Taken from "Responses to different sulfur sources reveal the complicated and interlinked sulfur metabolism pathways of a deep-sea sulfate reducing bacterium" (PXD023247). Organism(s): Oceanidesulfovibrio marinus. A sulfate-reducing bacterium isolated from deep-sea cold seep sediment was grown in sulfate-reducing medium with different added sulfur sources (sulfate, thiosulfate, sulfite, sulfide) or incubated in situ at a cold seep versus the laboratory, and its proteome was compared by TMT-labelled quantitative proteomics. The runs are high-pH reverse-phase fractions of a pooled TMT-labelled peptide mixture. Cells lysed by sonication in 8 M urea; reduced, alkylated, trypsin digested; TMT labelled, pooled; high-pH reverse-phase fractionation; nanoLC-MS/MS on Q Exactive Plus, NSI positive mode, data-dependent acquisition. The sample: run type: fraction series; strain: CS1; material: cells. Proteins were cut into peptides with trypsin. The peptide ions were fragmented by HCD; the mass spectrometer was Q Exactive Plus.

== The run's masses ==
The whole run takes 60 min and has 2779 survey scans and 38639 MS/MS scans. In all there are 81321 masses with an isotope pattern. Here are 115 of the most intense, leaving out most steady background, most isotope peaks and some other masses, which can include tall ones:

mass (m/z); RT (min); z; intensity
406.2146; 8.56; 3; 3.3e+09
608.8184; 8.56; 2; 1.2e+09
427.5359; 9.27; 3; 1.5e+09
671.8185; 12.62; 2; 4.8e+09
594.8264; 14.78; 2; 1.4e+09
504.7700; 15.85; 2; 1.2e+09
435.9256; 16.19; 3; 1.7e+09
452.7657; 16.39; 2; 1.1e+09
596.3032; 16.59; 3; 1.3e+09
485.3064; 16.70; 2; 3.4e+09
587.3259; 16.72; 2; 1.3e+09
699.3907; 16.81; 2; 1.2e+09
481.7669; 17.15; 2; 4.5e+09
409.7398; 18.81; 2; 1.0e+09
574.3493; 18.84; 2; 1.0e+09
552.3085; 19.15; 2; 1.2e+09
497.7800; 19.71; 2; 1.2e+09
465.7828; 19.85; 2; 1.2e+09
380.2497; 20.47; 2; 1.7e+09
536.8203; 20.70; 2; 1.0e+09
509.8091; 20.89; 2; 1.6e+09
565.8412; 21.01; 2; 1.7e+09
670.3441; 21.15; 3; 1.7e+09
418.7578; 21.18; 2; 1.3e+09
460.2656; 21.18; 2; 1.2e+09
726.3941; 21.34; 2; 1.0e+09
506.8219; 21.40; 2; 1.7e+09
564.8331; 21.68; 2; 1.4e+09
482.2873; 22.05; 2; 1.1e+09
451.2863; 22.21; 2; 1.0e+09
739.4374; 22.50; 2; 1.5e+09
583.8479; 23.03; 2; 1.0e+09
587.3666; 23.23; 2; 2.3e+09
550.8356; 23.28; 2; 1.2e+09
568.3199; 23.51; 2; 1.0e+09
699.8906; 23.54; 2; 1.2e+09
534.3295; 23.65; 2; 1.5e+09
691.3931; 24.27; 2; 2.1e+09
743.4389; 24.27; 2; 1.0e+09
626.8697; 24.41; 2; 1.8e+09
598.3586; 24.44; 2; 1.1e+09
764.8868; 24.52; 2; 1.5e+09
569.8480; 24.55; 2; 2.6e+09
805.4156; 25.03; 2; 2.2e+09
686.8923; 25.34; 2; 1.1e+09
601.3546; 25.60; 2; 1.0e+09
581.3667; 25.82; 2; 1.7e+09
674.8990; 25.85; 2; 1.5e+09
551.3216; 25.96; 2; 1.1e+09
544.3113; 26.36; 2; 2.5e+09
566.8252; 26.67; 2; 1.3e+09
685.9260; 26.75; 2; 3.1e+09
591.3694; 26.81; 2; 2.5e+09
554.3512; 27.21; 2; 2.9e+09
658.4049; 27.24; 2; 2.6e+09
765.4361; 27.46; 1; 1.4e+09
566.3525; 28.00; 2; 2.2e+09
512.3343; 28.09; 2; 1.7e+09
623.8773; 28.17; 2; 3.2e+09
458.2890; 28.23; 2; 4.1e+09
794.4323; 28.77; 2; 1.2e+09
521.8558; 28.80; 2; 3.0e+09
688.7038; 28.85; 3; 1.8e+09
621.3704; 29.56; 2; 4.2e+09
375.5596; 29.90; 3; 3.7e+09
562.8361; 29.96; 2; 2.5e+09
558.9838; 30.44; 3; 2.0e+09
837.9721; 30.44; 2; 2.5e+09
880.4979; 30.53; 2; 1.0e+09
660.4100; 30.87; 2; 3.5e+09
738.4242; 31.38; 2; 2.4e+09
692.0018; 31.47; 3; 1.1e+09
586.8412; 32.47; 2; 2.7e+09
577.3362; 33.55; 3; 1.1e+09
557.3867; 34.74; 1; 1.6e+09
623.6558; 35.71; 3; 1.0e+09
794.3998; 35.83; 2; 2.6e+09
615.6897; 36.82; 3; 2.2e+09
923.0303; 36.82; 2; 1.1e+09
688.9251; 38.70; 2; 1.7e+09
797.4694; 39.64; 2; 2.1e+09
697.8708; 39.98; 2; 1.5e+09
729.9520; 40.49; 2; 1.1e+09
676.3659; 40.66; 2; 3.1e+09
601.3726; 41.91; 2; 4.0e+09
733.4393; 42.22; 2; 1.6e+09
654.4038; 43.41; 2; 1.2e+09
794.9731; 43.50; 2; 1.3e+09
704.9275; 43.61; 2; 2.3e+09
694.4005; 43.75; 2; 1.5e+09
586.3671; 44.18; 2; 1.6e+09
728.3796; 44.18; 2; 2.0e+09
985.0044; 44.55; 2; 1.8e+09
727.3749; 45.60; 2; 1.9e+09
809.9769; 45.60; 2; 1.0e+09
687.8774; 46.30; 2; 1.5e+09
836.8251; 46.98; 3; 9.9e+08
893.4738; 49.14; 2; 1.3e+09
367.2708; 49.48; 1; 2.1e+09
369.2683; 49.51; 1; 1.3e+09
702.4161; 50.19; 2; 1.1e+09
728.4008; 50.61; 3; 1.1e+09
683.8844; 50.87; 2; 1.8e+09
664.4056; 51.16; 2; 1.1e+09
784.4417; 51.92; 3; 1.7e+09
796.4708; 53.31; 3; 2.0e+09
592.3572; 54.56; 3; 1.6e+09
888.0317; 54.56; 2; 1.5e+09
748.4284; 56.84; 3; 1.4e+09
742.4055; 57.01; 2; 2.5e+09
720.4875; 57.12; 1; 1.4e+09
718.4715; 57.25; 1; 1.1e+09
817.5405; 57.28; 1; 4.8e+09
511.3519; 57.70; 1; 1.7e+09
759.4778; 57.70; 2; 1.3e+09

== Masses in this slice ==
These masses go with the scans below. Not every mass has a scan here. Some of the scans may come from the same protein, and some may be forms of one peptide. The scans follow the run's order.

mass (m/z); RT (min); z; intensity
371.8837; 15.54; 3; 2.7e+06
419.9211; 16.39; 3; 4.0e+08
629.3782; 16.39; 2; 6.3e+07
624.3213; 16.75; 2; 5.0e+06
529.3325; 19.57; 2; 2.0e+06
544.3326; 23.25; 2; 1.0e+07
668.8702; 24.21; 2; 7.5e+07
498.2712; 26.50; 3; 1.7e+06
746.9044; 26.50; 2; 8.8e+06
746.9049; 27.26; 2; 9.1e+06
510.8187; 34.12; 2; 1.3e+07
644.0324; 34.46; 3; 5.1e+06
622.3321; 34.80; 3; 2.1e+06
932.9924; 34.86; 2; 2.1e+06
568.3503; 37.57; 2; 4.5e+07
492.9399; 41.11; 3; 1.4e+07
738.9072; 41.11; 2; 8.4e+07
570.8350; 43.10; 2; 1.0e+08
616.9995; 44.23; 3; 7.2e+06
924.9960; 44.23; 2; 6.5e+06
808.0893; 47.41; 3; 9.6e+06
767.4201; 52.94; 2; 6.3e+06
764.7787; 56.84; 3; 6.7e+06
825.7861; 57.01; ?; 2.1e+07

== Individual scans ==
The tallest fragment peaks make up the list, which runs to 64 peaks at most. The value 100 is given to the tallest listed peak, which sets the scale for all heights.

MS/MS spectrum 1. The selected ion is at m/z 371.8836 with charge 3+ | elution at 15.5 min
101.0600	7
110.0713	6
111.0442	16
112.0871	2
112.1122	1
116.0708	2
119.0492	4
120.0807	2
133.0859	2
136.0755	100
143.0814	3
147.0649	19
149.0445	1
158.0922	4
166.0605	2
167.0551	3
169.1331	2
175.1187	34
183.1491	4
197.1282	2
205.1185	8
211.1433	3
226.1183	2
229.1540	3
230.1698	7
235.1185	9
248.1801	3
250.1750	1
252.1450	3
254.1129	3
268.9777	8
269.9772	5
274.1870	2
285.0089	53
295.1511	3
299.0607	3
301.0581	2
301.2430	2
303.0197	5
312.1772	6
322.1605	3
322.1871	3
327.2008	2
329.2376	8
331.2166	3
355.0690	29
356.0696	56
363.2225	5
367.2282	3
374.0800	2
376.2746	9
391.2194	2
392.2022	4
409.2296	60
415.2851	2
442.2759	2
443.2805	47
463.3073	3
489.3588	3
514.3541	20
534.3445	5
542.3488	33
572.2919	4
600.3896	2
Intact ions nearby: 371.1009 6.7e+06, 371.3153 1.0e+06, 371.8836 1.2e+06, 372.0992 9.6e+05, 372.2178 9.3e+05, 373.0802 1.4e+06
Putative peptide: [TMT6plex]-VNVYPHR (prob. 99%)
Explained peaks:
136.0755 imm. Y
409.2296 y3
443.2805 b2
175.1187 y1
542.3488 b3
514.3541 a3
235.1185 PH internal
329.2376 b1
205.1185 y3(2+)
230.1698 tag ion
110.0713 imm. H
312.1772 y2
158.0922 y1-NH3
392.2022 y3-NH3
572.2919 y4
295.1511 y2-NH3
415.2851 a2
301.2430 a1
391.2194 y3-H2O
112.0871 imm. R-NH3

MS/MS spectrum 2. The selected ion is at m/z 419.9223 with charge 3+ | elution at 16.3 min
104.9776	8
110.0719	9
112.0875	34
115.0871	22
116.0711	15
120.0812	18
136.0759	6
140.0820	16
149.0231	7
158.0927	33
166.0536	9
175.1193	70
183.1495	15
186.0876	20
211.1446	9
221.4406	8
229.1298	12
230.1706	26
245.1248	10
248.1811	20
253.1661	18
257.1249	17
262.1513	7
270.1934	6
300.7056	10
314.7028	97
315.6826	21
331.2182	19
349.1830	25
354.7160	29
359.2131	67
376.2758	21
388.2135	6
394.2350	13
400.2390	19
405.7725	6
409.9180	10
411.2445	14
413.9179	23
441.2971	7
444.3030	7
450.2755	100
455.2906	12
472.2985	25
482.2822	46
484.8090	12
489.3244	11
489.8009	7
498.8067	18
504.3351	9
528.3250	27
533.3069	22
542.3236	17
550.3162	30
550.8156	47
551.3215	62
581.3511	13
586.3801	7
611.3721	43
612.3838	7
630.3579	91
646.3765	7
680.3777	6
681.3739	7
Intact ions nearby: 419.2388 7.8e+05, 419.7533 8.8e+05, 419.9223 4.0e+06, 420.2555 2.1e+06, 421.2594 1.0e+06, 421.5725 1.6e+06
Putative peptide: [TMT6plex]-EIRPLASSR (prob. 99%)
Explained peaks:
450.2755 y8(2+)
314.7028 b3(2+)
630.3579 y6
175.1193 y1
359.2131 b1
611.3721 b3-NH3
112.0875 imm. R-NH3
158.0927 y1-NH3
354.7160 b4-NH3(2+)
230.1706 tag ion
349.1830 y3
472.2985 b2
413.9179 precursor-H2O(3+)
533.3069 y5
315.6826 y6(2+)
331.2182 a1
498.8067 b7(2+)
542.3236 b8(2+)
183.1495 PL-CO internal
455.2906 b6(2+)
245.1248 y2-NH3
211.1446 PL internal
262.1513 y2
489.8009 b7-H2O(2+)
444.3030 a2
270.1934 IR internal

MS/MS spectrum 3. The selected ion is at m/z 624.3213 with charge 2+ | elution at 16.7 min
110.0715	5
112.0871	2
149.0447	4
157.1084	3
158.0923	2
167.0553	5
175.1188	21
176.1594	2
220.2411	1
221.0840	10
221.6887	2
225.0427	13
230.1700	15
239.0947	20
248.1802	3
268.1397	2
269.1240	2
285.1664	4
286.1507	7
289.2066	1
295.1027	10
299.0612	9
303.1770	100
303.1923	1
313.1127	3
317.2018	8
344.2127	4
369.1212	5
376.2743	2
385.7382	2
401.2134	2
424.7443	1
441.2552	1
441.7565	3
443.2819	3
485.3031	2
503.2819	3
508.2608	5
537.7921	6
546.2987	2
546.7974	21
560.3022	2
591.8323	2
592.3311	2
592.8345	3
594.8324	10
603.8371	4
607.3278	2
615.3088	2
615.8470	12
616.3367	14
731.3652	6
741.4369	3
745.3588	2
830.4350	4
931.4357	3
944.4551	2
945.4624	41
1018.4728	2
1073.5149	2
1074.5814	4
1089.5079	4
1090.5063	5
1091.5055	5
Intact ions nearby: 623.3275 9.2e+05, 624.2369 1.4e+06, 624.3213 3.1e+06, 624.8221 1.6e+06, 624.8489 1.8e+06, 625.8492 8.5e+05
Putative peptide: [TMT6plex]-SWGGNVDQR (prob. 99%)
Explained peaks:
303.1770 y2
945.4624 b7
175.1188 y1
230.1700 tag ion
317.2018 b1
286.1507 y2-NH3
731.3652 b5
285.1664 y2-H2O
830.4350 b6
157.1084 y1-H2O
503.2819 b2
931.4357 y8
158.0923 y1-NH3
745.3588 y7
112.0871 imm. R-NH3
560.3022 b3
615.3088 precursor-H2O(2+)
1073.5149 b8
289.2066 a1

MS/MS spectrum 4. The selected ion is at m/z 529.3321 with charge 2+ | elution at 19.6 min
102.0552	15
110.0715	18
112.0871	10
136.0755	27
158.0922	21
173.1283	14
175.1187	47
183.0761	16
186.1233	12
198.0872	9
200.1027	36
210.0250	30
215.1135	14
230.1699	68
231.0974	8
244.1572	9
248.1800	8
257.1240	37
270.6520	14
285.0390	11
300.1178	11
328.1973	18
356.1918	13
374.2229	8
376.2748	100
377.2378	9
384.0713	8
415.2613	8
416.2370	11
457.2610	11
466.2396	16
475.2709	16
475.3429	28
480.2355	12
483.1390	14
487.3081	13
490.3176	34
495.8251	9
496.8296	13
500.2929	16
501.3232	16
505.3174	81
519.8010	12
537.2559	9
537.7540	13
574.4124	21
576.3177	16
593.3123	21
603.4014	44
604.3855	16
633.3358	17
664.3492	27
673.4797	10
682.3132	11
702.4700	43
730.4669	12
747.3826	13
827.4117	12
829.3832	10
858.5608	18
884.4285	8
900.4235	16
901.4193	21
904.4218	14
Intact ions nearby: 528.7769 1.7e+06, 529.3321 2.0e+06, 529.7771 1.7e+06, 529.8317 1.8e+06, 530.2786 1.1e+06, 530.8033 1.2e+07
Putative peptide: AQGVVLNK[TMT6plex] (prob. 99%)
Explained peaks:
376.2748 y1
230.1699 tag ion
603.4014 y3
702.4700 y4
257.1240 b3
200.1027 b2
490.3176 y2
858.5608 y6
328.1973 a4
183.0761 b2-NH3
356.1918 b4

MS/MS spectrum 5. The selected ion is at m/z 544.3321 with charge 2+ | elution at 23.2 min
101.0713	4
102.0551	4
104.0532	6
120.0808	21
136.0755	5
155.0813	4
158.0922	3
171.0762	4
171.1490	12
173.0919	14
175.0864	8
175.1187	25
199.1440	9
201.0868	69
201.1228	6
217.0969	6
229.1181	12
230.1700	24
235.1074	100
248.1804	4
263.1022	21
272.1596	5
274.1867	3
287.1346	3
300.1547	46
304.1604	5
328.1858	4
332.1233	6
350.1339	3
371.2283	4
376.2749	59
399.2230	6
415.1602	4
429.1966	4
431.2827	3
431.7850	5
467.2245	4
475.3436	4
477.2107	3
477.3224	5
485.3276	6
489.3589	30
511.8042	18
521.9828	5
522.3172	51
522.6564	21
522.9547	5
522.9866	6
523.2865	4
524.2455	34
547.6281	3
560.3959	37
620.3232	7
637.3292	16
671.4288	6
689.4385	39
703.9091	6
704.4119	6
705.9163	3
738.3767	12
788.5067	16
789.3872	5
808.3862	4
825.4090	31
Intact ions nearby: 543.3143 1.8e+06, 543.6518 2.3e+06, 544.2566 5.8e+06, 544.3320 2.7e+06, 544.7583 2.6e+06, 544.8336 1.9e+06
Putative peptide: AEVVEAIK[TMT6plex] (prob. 99%)
Explained peaks:
201.0868 b2
376.2749 y1
300.1547 b3
689.4385 y4
560.3959 y3
489.3589 y2
230.1700 tag ion
788.5067 y5
173.0919 a2
671.4288 y4-H2O
399.2230 b4
272.1596 a3
328.1858 EVV internal
371.2283 a4
102.0551 imm. E

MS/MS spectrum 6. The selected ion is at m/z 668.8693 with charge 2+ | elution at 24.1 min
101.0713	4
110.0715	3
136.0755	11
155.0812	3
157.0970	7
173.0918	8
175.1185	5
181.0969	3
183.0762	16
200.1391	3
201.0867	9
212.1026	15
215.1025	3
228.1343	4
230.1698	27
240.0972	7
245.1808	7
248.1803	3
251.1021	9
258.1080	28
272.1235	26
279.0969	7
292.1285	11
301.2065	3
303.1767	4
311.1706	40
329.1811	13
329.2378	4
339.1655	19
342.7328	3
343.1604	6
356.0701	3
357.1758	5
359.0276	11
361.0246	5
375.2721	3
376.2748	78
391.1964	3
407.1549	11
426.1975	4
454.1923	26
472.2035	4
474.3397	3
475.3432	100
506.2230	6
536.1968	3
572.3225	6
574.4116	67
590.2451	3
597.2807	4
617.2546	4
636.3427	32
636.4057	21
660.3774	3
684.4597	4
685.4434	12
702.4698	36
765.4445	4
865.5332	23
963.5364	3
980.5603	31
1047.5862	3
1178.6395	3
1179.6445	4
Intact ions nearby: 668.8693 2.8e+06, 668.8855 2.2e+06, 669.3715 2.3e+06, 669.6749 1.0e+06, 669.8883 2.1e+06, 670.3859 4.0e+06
Putative peptide: EAGVDYQVVK[TMT6plex] (prob. 99%)
Explained peaks:
475.3432 y2
376.2748 y1
574.4116 y3
702.4698 y4
980.5603 y6
258.1080 b3
230.1698 tag ion
454.1923 b5-H2O
272.1235 GVD internal
865.5332 y5
339.1655 b4-H2O
183.0762 b2-H2O
329.1811 a4
685.4434 y4-NH3
136.0755 imm. Y
407.1549 DYQ internal
292.1285 YQ internal
201.0867 b2
251.1021 DY-CO internal
173.0918 a2
279.0969 DY internal
157.0970 GV internal
240.0972 b3-H2O
343.1604 AGVD internal
506.2230 VDYQ internal
357.1758 b4
472.2035 b5
101.0713 imm. Q
684.4597 y4-H2O
228.1343 QV internal
617.2546 b6-H2O
215.1025 VD internal
963.5364 y6-NH3
391.1964 YQV internal
200.1391 QV-CO internal

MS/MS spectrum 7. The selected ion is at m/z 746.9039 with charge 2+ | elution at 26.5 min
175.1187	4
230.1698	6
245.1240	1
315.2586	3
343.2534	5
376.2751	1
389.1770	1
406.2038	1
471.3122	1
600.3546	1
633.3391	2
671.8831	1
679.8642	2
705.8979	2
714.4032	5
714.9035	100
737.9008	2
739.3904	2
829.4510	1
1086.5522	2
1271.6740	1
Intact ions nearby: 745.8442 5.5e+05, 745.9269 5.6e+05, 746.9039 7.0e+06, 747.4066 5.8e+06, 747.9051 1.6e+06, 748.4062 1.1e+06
Putative peptide: [TMT6plex]-IQEM[Oxidation]LGAVGSSR (prob. 90%)
Explained peaks:
714.9035 precursor-CH4SO(2+)
230.1698 tag ion
343.2534 b1
175.1187 y1
315.2586 a1
1086.5522 y11-CH4SO
737.9008 precursor-H2O(2+)
600.3546 b3
471.3122 b2
245.1240 y2-NH3
829.4510 y9-CH4SO
389.1770 y4-NH3
406.2038 y4

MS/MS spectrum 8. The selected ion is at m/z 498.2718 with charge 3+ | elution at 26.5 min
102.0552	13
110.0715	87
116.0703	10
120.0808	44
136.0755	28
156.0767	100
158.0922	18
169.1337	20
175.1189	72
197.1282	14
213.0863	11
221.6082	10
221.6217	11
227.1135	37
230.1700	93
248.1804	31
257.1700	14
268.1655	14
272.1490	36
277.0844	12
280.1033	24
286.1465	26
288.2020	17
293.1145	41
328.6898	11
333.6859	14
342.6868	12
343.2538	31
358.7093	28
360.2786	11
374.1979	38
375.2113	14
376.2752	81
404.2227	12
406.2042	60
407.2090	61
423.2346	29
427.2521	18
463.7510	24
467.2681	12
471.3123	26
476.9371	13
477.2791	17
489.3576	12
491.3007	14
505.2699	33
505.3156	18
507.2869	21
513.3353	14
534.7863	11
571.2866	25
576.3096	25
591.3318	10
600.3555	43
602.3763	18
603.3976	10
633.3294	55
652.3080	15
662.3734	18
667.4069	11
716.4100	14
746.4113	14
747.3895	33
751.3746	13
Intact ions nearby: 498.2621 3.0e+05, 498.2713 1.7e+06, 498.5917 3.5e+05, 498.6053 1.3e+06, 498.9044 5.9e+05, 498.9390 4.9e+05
Same neutral mass as scan 7, at another charge and at about the same time. Recurring here: scan 7's b1, b2, b3, y1 and y4.
Putative peptide: [TMT6plex]-IQEM[Oxidation]LGAVGSSR (prob. 99%)
Explained peaks:
230.1700 tag ion
175.1189 y1
406.2042 y4
633.3294 y7
600.3555 b3
505.2699 y5
747.3895 b4
343.2538 b1
471.3123 b2
576.3096 y6
158.0922 y1-NH3
746.4113 y8
102.0552 imm. E
476.9371 precursor-CH4SO(3+)

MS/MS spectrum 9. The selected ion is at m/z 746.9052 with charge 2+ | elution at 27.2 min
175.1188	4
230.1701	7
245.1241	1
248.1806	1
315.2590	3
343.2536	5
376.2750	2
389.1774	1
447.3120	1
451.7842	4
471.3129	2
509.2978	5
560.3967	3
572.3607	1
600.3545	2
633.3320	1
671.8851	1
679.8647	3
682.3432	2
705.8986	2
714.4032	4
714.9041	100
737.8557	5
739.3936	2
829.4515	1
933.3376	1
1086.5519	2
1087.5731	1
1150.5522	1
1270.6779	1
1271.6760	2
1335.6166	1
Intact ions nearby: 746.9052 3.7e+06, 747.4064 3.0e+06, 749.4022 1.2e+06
Same neutral mass as scan 8, in a different charge state. Shared peaks include that scan's b1, b2, b3, y1 and y7.
Putative peptide: [TMT6plex]-IQEM[Oxidation]LGAVGSSR (prob. 90%)
Explained peaks:
714.9041 precursor-CH4SO(2+)
230.1701 tag ion
343.2536 b1
175.1188 y1
315.2590 a1
1086.5519 y11-CH4SO
600.3545 b3
471.3129 b2
389.1774 y4-NH3
633.3320 y7
829.4515 y9-CH4SO
1150.5522 y11
245.1241 y2-NH3
572.3607 a3

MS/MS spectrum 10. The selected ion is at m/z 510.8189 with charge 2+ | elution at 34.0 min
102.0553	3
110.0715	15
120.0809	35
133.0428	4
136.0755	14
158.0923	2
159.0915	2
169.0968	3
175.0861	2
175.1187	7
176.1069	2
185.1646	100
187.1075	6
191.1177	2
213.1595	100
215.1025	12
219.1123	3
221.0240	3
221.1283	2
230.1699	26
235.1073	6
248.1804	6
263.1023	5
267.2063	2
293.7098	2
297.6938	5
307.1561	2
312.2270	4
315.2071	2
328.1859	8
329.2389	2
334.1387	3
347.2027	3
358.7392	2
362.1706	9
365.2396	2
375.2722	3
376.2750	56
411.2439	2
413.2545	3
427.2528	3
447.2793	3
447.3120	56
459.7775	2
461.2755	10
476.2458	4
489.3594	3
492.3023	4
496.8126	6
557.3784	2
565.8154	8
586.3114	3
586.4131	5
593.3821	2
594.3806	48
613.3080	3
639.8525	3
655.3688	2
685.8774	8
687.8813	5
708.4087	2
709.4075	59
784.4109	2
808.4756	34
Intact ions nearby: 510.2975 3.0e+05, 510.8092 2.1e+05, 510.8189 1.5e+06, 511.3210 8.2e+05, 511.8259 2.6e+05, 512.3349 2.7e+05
Putative peptide: VLVDFAK[TMT6plex] (prob. 99%)
Explained peaks:
185.1646 a2
213.1595 b2
709.4075 y4
376.2750 y1
447.3120 y2
594.3806 y3
120.0809 imm. F
808.4756 y5
230.1699 tag ion
215.1025 VD internal
362.1706 VDF internal
328.1859 LVD internal
187.1075 VD-CO internal
235.1073 DF-CO internal
263.1023 DF internal
312.2270 b3
427.2528 b4
219.1123 FA internal
334.1387 DFA internal
191.1177 FA-CO internal

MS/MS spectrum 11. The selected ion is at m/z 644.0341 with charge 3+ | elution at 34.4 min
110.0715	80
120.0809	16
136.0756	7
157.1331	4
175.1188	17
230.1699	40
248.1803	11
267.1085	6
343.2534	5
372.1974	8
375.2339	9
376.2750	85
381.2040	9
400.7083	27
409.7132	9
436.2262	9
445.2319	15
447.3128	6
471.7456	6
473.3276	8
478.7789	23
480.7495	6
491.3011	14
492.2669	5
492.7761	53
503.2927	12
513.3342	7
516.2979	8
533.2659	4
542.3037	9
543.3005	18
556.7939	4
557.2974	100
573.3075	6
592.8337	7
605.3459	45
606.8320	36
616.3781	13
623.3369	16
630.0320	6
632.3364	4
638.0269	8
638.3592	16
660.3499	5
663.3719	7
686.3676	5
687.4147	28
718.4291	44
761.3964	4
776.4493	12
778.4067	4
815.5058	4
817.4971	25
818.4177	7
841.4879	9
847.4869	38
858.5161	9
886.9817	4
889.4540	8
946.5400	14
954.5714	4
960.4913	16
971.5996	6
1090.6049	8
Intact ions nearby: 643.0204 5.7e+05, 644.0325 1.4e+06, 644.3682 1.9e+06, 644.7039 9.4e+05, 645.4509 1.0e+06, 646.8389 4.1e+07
Putative peptide: [TMT6plex]-IAFTGGAHEVLNDK[TMT6plex] (prob. 99%)
Explained peaks:
557.2974 b9(2+)
376.2750 y1
110.0715 imm. H
492.7761 b8(2+)
605.3459 y3
718.4291 y4
230.1699 tag ion
847.4869 b7
606.8320 b10(2+)
817.4971 y5
638.3592 precursor-NH3(3+)
120.0809 imm. F
946.5400 y6
491.3011 y2
776.4493 b6
542.3037 y7(2+)
638.0269 precursor-H2O(3+)
663.3719 b11(2+)
267.1085 HE internal
343.2534 b1

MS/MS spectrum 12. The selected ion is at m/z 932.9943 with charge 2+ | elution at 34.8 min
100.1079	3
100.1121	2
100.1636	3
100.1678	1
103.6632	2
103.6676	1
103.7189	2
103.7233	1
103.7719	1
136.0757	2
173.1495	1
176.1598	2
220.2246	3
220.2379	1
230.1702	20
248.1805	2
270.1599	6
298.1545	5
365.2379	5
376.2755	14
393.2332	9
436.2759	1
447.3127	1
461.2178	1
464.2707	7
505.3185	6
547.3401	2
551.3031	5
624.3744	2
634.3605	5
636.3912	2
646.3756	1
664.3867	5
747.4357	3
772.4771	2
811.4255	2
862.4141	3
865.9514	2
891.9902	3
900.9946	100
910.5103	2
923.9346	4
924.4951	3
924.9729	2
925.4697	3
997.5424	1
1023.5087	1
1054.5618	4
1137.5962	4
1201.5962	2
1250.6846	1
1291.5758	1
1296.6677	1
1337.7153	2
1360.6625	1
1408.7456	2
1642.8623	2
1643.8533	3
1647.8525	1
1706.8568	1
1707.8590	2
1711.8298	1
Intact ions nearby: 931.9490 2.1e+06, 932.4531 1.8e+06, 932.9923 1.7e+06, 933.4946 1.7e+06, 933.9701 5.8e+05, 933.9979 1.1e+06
Putative peptide: [TMT6plex]-YASLM[Oxidation]GSYIEEK[TMT6plex] (prob. 99%)
Explained peaks:
900.9946 precursor-CH4SO(2+)
230.1702 tag ion
376.2755 y1
393.2332 b1
464.2707 b2
505.3185 y2
365.2379 a1
664.3867 b4
551.3031 b3
634.3605 y3
1054.5618 y7
1137.5962 y8-CH4SO
910.5103 y5
1408.7456 y11-CH4SO
636.3912 a4
1337.7153 y10-CH4SO
811.4255 b5
136.0757 imm. Y
1201.5962 y8
1296.6677 y9-H2O
646.3756 b4-H2O
436.2759 a2
997.5424 y6
1360.6625 b10
1250.6846 y9-CH4SO

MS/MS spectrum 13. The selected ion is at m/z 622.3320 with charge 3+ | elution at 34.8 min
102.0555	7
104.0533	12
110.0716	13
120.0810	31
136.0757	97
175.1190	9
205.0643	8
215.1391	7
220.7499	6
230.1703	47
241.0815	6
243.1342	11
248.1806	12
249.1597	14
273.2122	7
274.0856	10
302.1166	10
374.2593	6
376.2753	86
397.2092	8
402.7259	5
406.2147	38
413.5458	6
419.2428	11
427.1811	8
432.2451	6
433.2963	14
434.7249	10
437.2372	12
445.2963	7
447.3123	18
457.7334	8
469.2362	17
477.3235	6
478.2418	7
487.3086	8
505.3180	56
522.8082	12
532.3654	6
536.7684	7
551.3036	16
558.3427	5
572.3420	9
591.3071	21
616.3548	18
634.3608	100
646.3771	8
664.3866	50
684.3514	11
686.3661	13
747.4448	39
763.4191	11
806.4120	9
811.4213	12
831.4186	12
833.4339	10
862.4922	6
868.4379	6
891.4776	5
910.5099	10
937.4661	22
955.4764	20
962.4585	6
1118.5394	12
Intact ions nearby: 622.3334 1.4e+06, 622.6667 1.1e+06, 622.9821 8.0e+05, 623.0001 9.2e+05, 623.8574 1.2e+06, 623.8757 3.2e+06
Same neutral mass as scan 12, at another charge and at about the same time. Recurring here: scan 12's b3, b4, b5, y1, y2, y3 and y5.
Putative peptide: [TMT6plex]-YASLM[Oxidation]GSYIEEK[TMT6plex] (prob. 99%)
Explained peaks:
634.3608 y3
136.0757 imm. Y
376.2753 y1
505.3180 y2
664.3866 b4
230.1703 tag ion
747.4448 y4
937.4661 b7-H2O
955.4764 b7
616.3548 y3-H2O
551.3036 b3
104.0533 imm. M
1118.5394 b8
811.4213 b5
243.1342 IE internal
910.5099 y5
205.0643 M[Oxidation]G internal
646.3771 b4-H2O
487.3086 y2-H2O
102.0555 imm. E
215.1391 IE-CO internal
868.4379 b6
891.4776 b7-CH4SO

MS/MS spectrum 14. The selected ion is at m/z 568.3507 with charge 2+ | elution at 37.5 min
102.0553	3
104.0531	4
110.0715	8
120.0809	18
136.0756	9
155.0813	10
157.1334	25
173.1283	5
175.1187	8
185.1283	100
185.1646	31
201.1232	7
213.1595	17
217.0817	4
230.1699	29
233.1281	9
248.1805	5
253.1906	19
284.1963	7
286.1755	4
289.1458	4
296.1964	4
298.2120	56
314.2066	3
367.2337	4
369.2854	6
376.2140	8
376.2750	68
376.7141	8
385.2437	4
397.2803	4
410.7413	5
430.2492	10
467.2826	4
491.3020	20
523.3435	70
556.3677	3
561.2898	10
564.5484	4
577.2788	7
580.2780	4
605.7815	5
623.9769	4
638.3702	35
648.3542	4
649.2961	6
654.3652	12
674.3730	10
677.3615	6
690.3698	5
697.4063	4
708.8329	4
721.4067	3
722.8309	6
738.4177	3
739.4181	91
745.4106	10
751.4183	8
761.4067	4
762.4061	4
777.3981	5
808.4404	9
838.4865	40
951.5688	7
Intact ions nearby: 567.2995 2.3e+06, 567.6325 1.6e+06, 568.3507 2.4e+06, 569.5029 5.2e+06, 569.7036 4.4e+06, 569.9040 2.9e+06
Putative peptide: IAIVTDFK[TMT6plex] (prob. 99%)
Explained peaks:
185.1283 b2
739.4181 y4
523.3435 y2
376.2750 y1
298.2120 b3
838.4865 y5
638.3702 y3
185.1646 IV-CO internal
230.1699 tag ion
157.1334 a2
120.0809 imm. F
213.1595 IV internal
284.1963 AIV internal
201.1232 VT internal
951.5688 y6
369.2854 a4
410.7413 y5-H2O(2+)
173.1283 VT-CO internal
385.2437 AIVT internal
217.0817 TD internal
397.2803 b4
467.2826 y6-H2O(2+)
296.1964 IVT-H2O internal
721.4067 y4-H2O
314.2066 IVT internal

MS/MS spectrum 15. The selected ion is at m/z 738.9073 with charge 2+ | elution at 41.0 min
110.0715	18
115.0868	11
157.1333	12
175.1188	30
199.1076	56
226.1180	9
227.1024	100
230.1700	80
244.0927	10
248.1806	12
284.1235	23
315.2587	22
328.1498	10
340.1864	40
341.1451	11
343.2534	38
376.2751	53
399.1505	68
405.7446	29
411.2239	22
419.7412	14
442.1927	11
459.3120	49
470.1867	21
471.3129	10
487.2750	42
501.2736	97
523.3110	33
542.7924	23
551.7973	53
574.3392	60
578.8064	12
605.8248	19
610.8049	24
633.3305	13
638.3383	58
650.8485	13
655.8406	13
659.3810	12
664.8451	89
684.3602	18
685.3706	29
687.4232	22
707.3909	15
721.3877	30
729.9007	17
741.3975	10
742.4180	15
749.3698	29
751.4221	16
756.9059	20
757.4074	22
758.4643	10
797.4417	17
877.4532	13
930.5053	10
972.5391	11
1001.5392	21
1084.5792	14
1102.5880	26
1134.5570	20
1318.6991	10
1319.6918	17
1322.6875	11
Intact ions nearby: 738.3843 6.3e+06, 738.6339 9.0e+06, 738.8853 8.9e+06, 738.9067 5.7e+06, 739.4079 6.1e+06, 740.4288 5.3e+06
Compared with scan 7, the neutral mass is about 15.99 Da lighter. Shared peaks include that scan's b1, b2 and y1.
Putative peptide: [TMT6plex]-IQEMLGAVGSSR (prob. 90%)
Explained peaks:
230.1700 tag ion
343.2534 b1
175.1188 y1
315.2587 a1
1134.5570 y11
729.9007 precursor-H2O(2+)
877.4532 y9
633.3305 y7
972.5391 b7
471.3129 b2

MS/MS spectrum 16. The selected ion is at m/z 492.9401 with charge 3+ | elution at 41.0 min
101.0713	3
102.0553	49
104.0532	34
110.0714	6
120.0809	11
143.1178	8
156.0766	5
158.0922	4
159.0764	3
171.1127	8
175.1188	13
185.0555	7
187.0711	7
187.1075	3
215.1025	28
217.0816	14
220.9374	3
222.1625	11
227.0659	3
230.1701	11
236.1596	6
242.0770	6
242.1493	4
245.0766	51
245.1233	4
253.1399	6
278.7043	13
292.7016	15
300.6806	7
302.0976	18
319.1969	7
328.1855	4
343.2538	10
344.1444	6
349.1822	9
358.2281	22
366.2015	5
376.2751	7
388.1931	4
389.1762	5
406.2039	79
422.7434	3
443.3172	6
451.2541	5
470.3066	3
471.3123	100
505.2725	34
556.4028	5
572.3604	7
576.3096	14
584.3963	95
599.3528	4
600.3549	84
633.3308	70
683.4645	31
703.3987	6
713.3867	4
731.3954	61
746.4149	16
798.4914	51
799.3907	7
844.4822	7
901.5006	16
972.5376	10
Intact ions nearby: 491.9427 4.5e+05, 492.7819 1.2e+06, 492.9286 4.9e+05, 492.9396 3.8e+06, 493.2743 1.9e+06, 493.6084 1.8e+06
Same neutral mass as scan 15, in a different charge state and at about the same time. The peaks in common include that scan's b1, b2, b7, y1 and y7.
Putative peptide: [TMT6plex]-IQEMLGAVGSSR (prob. 99%)
Explained peaks:
471.3123 b2
600.3549 b3
406.2039 y4
633.3308 y7
731.3954 b4
102.0553 imm. E
505.2725 y5
104.0532 imm. M
901.5006 b6
746.4149 y8
576.3096 y6
175.1188 y1
230.1701 tag ion
972.5376 b7
343.2538 b1
349.1822 y3
143.1178 LG-CO internal
171.1127 LG internal
572.3604 a3
844.4822 b5
253.1399 y5(2+)
443.3172 a2
703.3987 a4
389.1762 y4-NH3
245.1233 y2-NH3
242.1493 LGA internal
713.3867 b4-H2O
158.0922 y1-NH3
388.1931 y4-H2O
101.0713 imm. Q

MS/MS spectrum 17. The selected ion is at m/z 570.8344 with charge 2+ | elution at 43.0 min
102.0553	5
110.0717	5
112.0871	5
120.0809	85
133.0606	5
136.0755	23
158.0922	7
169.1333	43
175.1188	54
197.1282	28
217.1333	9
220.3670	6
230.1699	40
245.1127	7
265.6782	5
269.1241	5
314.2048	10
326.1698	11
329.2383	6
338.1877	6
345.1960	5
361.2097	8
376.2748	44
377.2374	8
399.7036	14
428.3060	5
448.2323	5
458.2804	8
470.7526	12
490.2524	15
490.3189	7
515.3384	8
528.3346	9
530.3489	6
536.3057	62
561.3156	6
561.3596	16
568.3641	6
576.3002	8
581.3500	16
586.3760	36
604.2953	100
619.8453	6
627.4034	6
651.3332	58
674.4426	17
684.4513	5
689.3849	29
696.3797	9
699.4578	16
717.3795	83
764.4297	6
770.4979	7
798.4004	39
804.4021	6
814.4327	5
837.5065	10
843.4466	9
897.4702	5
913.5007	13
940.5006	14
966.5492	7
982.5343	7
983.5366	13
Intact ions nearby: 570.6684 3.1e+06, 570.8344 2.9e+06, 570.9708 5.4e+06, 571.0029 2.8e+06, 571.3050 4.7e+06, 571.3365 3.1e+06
Putative peptide: [TMT6plex]-FLALYER (prob. 98%)
Explained peaks:
120.0809 imm. F
175.1188 y1
230.1699 tag ion
136.0755 imm. Y
674.4426 b4
561.3596 b3
837.5065 b5
377.2374 b1
158.0922 y1-NH3
966.5492 b6
490.3189 b2
764.4297 y6
102.0553 imm. E
112.0871 imm. R-NH3
Another precursor seems to contribute: [TMT6plex]-VVSAIAPFDGHVLR (3+), giving b2 428.3060, b3 515.3384, y5 581.3500, b4 586.3760, y6 696.3797, b5 699.4578, b6 770.4979, y7 843.4466, y8 940.5006

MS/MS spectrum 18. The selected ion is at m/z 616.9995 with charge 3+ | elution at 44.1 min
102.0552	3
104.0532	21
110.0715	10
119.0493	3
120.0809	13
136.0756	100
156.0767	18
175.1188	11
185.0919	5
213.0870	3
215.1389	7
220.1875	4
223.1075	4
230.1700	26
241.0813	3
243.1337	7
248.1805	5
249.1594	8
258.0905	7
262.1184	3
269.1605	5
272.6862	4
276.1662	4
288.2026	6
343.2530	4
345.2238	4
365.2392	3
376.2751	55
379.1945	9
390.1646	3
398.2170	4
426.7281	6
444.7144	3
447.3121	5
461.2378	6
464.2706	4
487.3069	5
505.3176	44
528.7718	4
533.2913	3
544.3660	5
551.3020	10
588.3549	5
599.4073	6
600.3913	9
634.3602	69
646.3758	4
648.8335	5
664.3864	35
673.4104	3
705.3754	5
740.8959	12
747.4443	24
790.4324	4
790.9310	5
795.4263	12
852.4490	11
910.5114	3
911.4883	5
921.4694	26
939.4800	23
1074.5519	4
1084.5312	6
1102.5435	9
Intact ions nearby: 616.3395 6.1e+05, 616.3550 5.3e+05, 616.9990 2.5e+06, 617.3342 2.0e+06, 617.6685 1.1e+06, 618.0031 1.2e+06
Against scan 12, the neutral mass is about 16.00 Da lighter. The peaks in common include scan 12's b2, b3, b4, y1, y2, y3 and y5. Moved by the same mass: that scan's b5 to 795.4263.
Putative peptide: [TMT6plex]-YASLMGSYIEEK[TMT6plex] (prob. 99%)
Explained peaks:
136.0756 imm. Y
634.3602 y3
376.2751 y1
505.3176 y2
664.3864 b4
921.4694 b7-H2O
230.1700 tag ion
747.4443 y4
939.4800 b7
104.0532 imm. M
795.4263 b5
852.4490 b6
551.3020 b3
1102.5435 b8
215.1389 IE-CO internal
243.1337 IE internal
1084.5312 b8-H2O
487.3069 y2-H2O
911.4883 a7
1074.5519 a8
646.3758 b4-H2O
464.2706 b2
102.0552 imm. E
910.5114 y5
533.2913 b3-H2O
365.2392 a1

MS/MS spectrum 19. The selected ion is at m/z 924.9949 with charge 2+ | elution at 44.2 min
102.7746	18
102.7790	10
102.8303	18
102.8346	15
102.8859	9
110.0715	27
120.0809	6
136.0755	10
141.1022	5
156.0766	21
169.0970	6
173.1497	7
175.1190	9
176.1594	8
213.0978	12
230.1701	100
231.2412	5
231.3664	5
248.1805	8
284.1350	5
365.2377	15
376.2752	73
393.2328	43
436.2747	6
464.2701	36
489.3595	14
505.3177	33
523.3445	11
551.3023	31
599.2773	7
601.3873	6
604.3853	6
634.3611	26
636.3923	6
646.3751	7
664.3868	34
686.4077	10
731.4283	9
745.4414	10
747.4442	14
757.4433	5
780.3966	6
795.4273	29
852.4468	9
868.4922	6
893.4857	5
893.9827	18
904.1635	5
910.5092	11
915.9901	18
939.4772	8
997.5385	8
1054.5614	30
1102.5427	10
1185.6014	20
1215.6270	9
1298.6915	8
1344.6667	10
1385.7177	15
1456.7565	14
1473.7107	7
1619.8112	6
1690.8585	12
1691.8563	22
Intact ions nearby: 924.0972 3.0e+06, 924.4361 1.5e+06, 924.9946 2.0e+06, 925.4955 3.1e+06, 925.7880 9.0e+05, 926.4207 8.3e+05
Same neutral mass as scan 18, at another charge and at about the same time. Shared peaks include scan 18's b6, b7, b8, y1, y2, y3, y4 and y5.
Putative peptide: [TMT6plex]-YASLMGSYIEEK[TMT6plex] (prob. 99%)
Explained peaks:
230.1701 tag ion
376.2752 y1
393.2328 b1
464.2701 b2
664.3868 b4
505.3177 y2
551.3023 b3
1054.5614 y7
795.4273 b5
634.3611 y3
1185.6014 y8
915.9901 precursor-H2O(2+)
365.2377 a1
1385.7177 y10
747.4442 y4
1456.7565 y11
910.5092 y5
1102.5427 b8
136.0755 imm. Y
1344.6667 b10
852.4468 b6
1215.6270 b9
939.4772 b7
997.5385 y6
1298.6915 y9
646.3751 b4-H2O
1473.7107 b11
636.3923 a4
436.2747 a2
893.4857 y5-NH3

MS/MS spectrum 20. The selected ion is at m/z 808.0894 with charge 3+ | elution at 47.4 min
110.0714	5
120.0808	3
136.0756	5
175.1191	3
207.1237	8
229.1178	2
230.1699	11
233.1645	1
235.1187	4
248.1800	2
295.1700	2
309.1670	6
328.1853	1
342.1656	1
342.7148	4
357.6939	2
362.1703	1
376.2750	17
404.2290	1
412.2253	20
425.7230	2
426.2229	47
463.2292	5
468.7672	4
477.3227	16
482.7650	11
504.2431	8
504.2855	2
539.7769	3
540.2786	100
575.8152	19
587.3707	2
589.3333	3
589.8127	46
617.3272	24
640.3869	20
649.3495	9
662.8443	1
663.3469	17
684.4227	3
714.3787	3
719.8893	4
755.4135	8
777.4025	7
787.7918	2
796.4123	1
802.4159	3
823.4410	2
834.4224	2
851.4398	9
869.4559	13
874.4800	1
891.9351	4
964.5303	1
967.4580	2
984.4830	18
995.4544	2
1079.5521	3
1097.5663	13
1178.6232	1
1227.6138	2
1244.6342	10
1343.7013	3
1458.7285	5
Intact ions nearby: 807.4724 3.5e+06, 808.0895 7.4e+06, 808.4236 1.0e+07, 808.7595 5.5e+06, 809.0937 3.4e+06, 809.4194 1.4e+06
Putative peptide: [TMT6plex]-NC[Carbamidomethyl]LPHIDVFLDNDYTK[TMT6plex] (prob. 99%)
Explained peaks:
540.2786 b7(2+)
426.2229 b5(2+)
589.8127 b8(2+)
617.3272 b3
640.3869 y3
984.4830 y6
663.3469 b9(2+)
376.2750 y1
477.3227 y2
869.4559 y5
1097.5663 y7
482.7650 b6(2+)
230.1699 tag ion
1244.6342 y8
851.4398 b5
207.1237 PH-CO internal
504.2431 b2
755.4135 y4
777.4025 b11(2+)
463.2292 PHID internal
110.0714 imm. H
136.0756 imm. Y
1458.7285 y10
719.8893 b10(2+)
235.1187 PH internal
891.9351 b13(2+)
802.4159 precursor-NH3(3+)
589.3333 a3
1343.7013 y9
1079.5521 b7
120.0808 imm. F
714.3787 b4
967.4580 y6-NH3
834.4224 b12(2+)
823.4410 a5
1227.6138 y8-NH3
229.1178 ID internal
964.5303 b6
1178.6232 b8
362.1703 DVF internal
328.1853 IDV internal

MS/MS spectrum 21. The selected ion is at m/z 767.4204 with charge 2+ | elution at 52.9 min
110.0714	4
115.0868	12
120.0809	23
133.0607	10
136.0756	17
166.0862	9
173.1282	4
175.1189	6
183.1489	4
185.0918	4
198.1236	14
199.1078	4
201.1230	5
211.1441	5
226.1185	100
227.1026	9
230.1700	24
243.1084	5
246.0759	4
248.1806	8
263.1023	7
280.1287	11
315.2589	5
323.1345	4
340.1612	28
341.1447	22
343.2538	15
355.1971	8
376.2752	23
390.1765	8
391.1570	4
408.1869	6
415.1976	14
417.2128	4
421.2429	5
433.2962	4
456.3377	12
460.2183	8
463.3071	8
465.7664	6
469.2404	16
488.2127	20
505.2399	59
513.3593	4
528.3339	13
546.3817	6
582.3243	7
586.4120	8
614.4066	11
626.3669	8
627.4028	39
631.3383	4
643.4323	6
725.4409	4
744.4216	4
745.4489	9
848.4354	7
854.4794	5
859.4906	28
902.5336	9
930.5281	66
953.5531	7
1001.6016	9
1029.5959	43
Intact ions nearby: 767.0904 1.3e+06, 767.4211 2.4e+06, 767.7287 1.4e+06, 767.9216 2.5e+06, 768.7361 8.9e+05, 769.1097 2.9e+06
Putative peptide: [TMT6plex]-LLGTMNAVPQNF (prob. 99%)
Explained peaks:
930.5281 b7
505.2399 y4
1029.5959 b8
340.1612 PQN internal
859.4906 b6
230.1700 tag ion
120.0809 imm. F
488.2127 y4-NH3
343.2538 b1
456.3377 b2
614.4066 b4
280.1287 y2
166.0862 y1
902.5336 a7
1001.6016 a8
745.4489 b5
390.1765 y3-H2O
586.4120 a4
263.1023 y2-NH3
408.1869 y3
315.2589 a1
391.1570 y3-NH3
513.3593 b3

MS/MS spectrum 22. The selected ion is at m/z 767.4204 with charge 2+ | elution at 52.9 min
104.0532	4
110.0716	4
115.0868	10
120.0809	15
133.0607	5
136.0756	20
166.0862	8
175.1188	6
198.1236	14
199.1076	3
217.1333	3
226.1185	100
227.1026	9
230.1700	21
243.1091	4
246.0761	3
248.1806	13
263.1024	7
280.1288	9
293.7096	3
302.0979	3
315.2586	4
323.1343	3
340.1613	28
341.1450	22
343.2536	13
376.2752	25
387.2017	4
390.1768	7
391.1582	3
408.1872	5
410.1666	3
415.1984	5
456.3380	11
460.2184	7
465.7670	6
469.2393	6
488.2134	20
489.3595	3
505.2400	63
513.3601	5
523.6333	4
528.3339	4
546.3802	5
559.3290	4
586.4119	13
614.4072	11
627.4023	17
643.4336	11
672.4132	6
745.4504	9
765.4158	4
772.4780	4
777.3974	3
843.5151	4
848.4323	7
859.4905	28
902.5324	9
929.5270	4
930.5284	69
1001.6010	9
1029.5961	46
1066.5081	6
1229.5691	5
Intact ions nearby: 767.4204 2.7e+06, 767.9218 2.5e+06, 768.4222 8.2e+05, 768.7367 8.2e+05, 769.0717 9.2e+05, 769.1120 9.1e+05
Same precursor as scan 21 and at about the same time. The peaks in common include scan 21's b5, b6, b7, b8, y1, y2, y3 and y4.
Putative peptide: [TMT6plex]-LLGTMNAVPQNF (prob. 99%)
Explained peaks:
226.1185 PQ internal
930.5284 b7
505.2400 y4
1029.5961 b8
340.1613 PQN internal
859.4905 b6
230.1700 tag ion
488.2134 y4-NH3
120.0809 imm. F
198.1236 PQ-CO internal
586.4119 a4
343.2536 b1
614.4072 b4
456.3380 b2
280.1288 y2
1001.6010 a8
902.5324 a7
745.4504 b5
166.0862 y1
263.1024 y2-NH3
390.1768 y3-H2O
408.1872 y3
513.3601 b3
243.1091 QN internal
104.0532 imm. M
315.2586 a1
391.1582 y3-NH3

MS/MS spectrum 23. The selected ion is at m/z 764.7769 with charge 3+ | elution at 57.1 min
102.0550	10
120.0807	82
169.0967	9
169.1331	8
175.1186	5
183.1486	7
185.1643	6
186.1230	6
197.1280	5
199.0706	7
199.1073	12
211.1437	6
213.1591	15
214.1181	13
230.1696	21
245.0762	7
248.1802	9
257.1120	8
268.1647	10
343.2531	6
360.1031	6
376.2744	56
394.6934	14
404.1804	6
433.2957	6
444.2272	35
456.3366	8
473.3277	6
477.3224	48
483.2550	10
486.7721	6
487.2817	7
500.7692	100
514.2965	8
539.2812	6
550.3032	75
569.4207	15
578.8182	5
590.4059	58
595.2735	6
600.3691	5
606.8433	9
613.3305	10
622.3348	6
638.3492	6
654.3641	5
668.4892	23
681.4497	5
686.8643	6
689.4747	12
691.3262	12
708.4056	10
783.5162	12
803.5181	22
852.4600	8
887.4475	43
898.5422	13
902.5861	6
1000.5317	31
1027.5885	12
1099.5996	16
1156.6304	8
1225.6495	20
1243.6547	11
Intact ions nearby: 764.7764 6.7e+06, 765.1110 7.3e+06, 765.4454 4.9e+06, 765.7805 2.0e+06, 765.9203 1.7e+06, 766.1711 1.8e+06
Putative peptide: [TMT6plex]-LILVDDEESFVNVLTK[TMT6plex] (prob. 99%)
Explained peaks:
120.0807 imm. F
590.4059 y3
376.2744 y1
477.3224 y2
668.4892 b4
803.5181 y5
230.1696 tag ion
1225.6495 b9-H2O
569.4207 b3
898.5422 b6
783.5162 b5
1027.5885 b7
689.4747 y4
1243.6547 b9
102.0550 imm. E
456.3366 b2
1156.6304 b8
902.5861 y6
343.2531 b1
360.1031 DDE internal

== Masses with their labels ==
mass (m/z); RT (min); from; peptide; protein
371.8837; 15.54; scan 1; [TMT6plex]-VNVYPHR; asd
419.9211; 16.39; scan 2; [TMT6plex]-EIRPLASSR; asd
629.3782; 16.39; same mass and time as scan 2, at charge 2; [TMT6plex]-EIRPLASSR; asd
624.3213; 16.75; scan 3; [TMT6plex]-SWGGNVDQR; Fructose-bisphosphate aldolase (A0ABX6NHT3)
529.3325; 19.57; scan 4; AQGVVLNK[TMT6plex]; Fructose-bisphosphate aldolase (A0ABX6NHT3)
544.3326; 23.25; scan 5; AEVVEAIK[TMT6plex]; rplJ
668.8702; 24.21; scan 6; EAGVDYQVVK[TMT6plex]; rplJ
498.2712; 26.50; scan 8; [TMT6plex]-IQEM[Oxidation]LGAVGSSR; Fructose-bisphosphate aldolase (A0ABX6NHT3)
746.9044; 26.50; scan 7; [TMT6plex]-IQEM[Oxidation]LGAVGSSR; Fructose-bisphosphate aldolase (A0ABX6NHT3)
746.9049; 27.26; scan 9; [TMT6plex]-IQEM[Oxidation]LGAVGSSR; Fructose-bisphosphate aldolase (A0ABX6NHT3)
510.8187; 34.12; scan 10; VLVDFAK[TMT6plex]; rplJ
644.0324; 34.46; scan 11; [TMT6plex]-IAFTGGAHEVLNDK[TMT6plex]; rplJ
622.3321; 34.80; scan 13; [TMT6plex]-YASLM[Oxidation]GSYIEEK[TMT6plex]; rplJ
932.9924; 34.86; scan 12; [TMT6plex]-YASLM[Oxidation]GSYIEEK[TMT6plex]; rplJ
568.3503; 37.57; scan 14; IAIVTDFK[TMT6plex]; rplJ
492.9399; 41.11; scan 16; [TMT6plex]-IQEMLGAVGSSR; Fructose-bisphosphate aldolase (A0ABX6NHT3)
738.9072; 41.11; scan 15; [TMT6plex]-IQEMLGAVGSSR; Fructose-bisphosphate aldolase (A0ABX6NHT3)
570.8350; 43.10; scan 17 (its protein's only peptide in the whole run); [TMT6plex]-FLALYER; Adenine phosphoribosyltransferase (A0A6P1ZHH6) (rests on one peptide)
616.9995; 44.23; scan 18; [TMT6plex]-YASLMGSYIEEK[TMT6plex]; rplJ
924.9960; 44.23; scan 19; [TMT6plex]-YASLMGSYIEEK[TMT6plex]; rplJ
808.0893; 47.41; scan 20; [TMT6plex]-NC[Carbamidomethyl]LPHIDVFLDNDYTK[TMT6plex]; asd
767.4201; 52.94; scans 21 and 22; [TMT6plex]-LLGTMNAVPQNF; rplJ
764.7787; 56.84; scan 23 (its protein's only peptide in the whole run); [TMT6plex]-LILVDDEESFVNVLTK[TMT6plex]; Response regulator (A0A6P1ZEM0) (rests on one peptide)
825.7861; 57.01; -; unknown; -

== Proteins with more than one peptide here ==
- Scans 1, 2 and 20: 3 peptides of Aspartate-semialdehyde dehydrogenase (asd, A0A6P1ZPW2). These scans cover residues 34-42, 186-192 and 196-211 of its 348 residues.
- Scans 3, 4, 7, 8, 9, 15 and 16: 3 peptides of Fructose-bisphosphate aldolase (E8L03_15230, A0ABX6NHT3). These scans cover residues 39-58 and 63-71 of its 253 residues.
- Scans 5, 6, 10, 11, 12, 13, 14, 18, 19, 21 and 22: 7 peptides of Large ribosomal subunit protein uL10 (rplJ, A0ABX6NLF8). These scans cover residues 7-14, 22-29, 45-54, 60-73, 93-99, 108-119 and 137-148 of its 173 residues.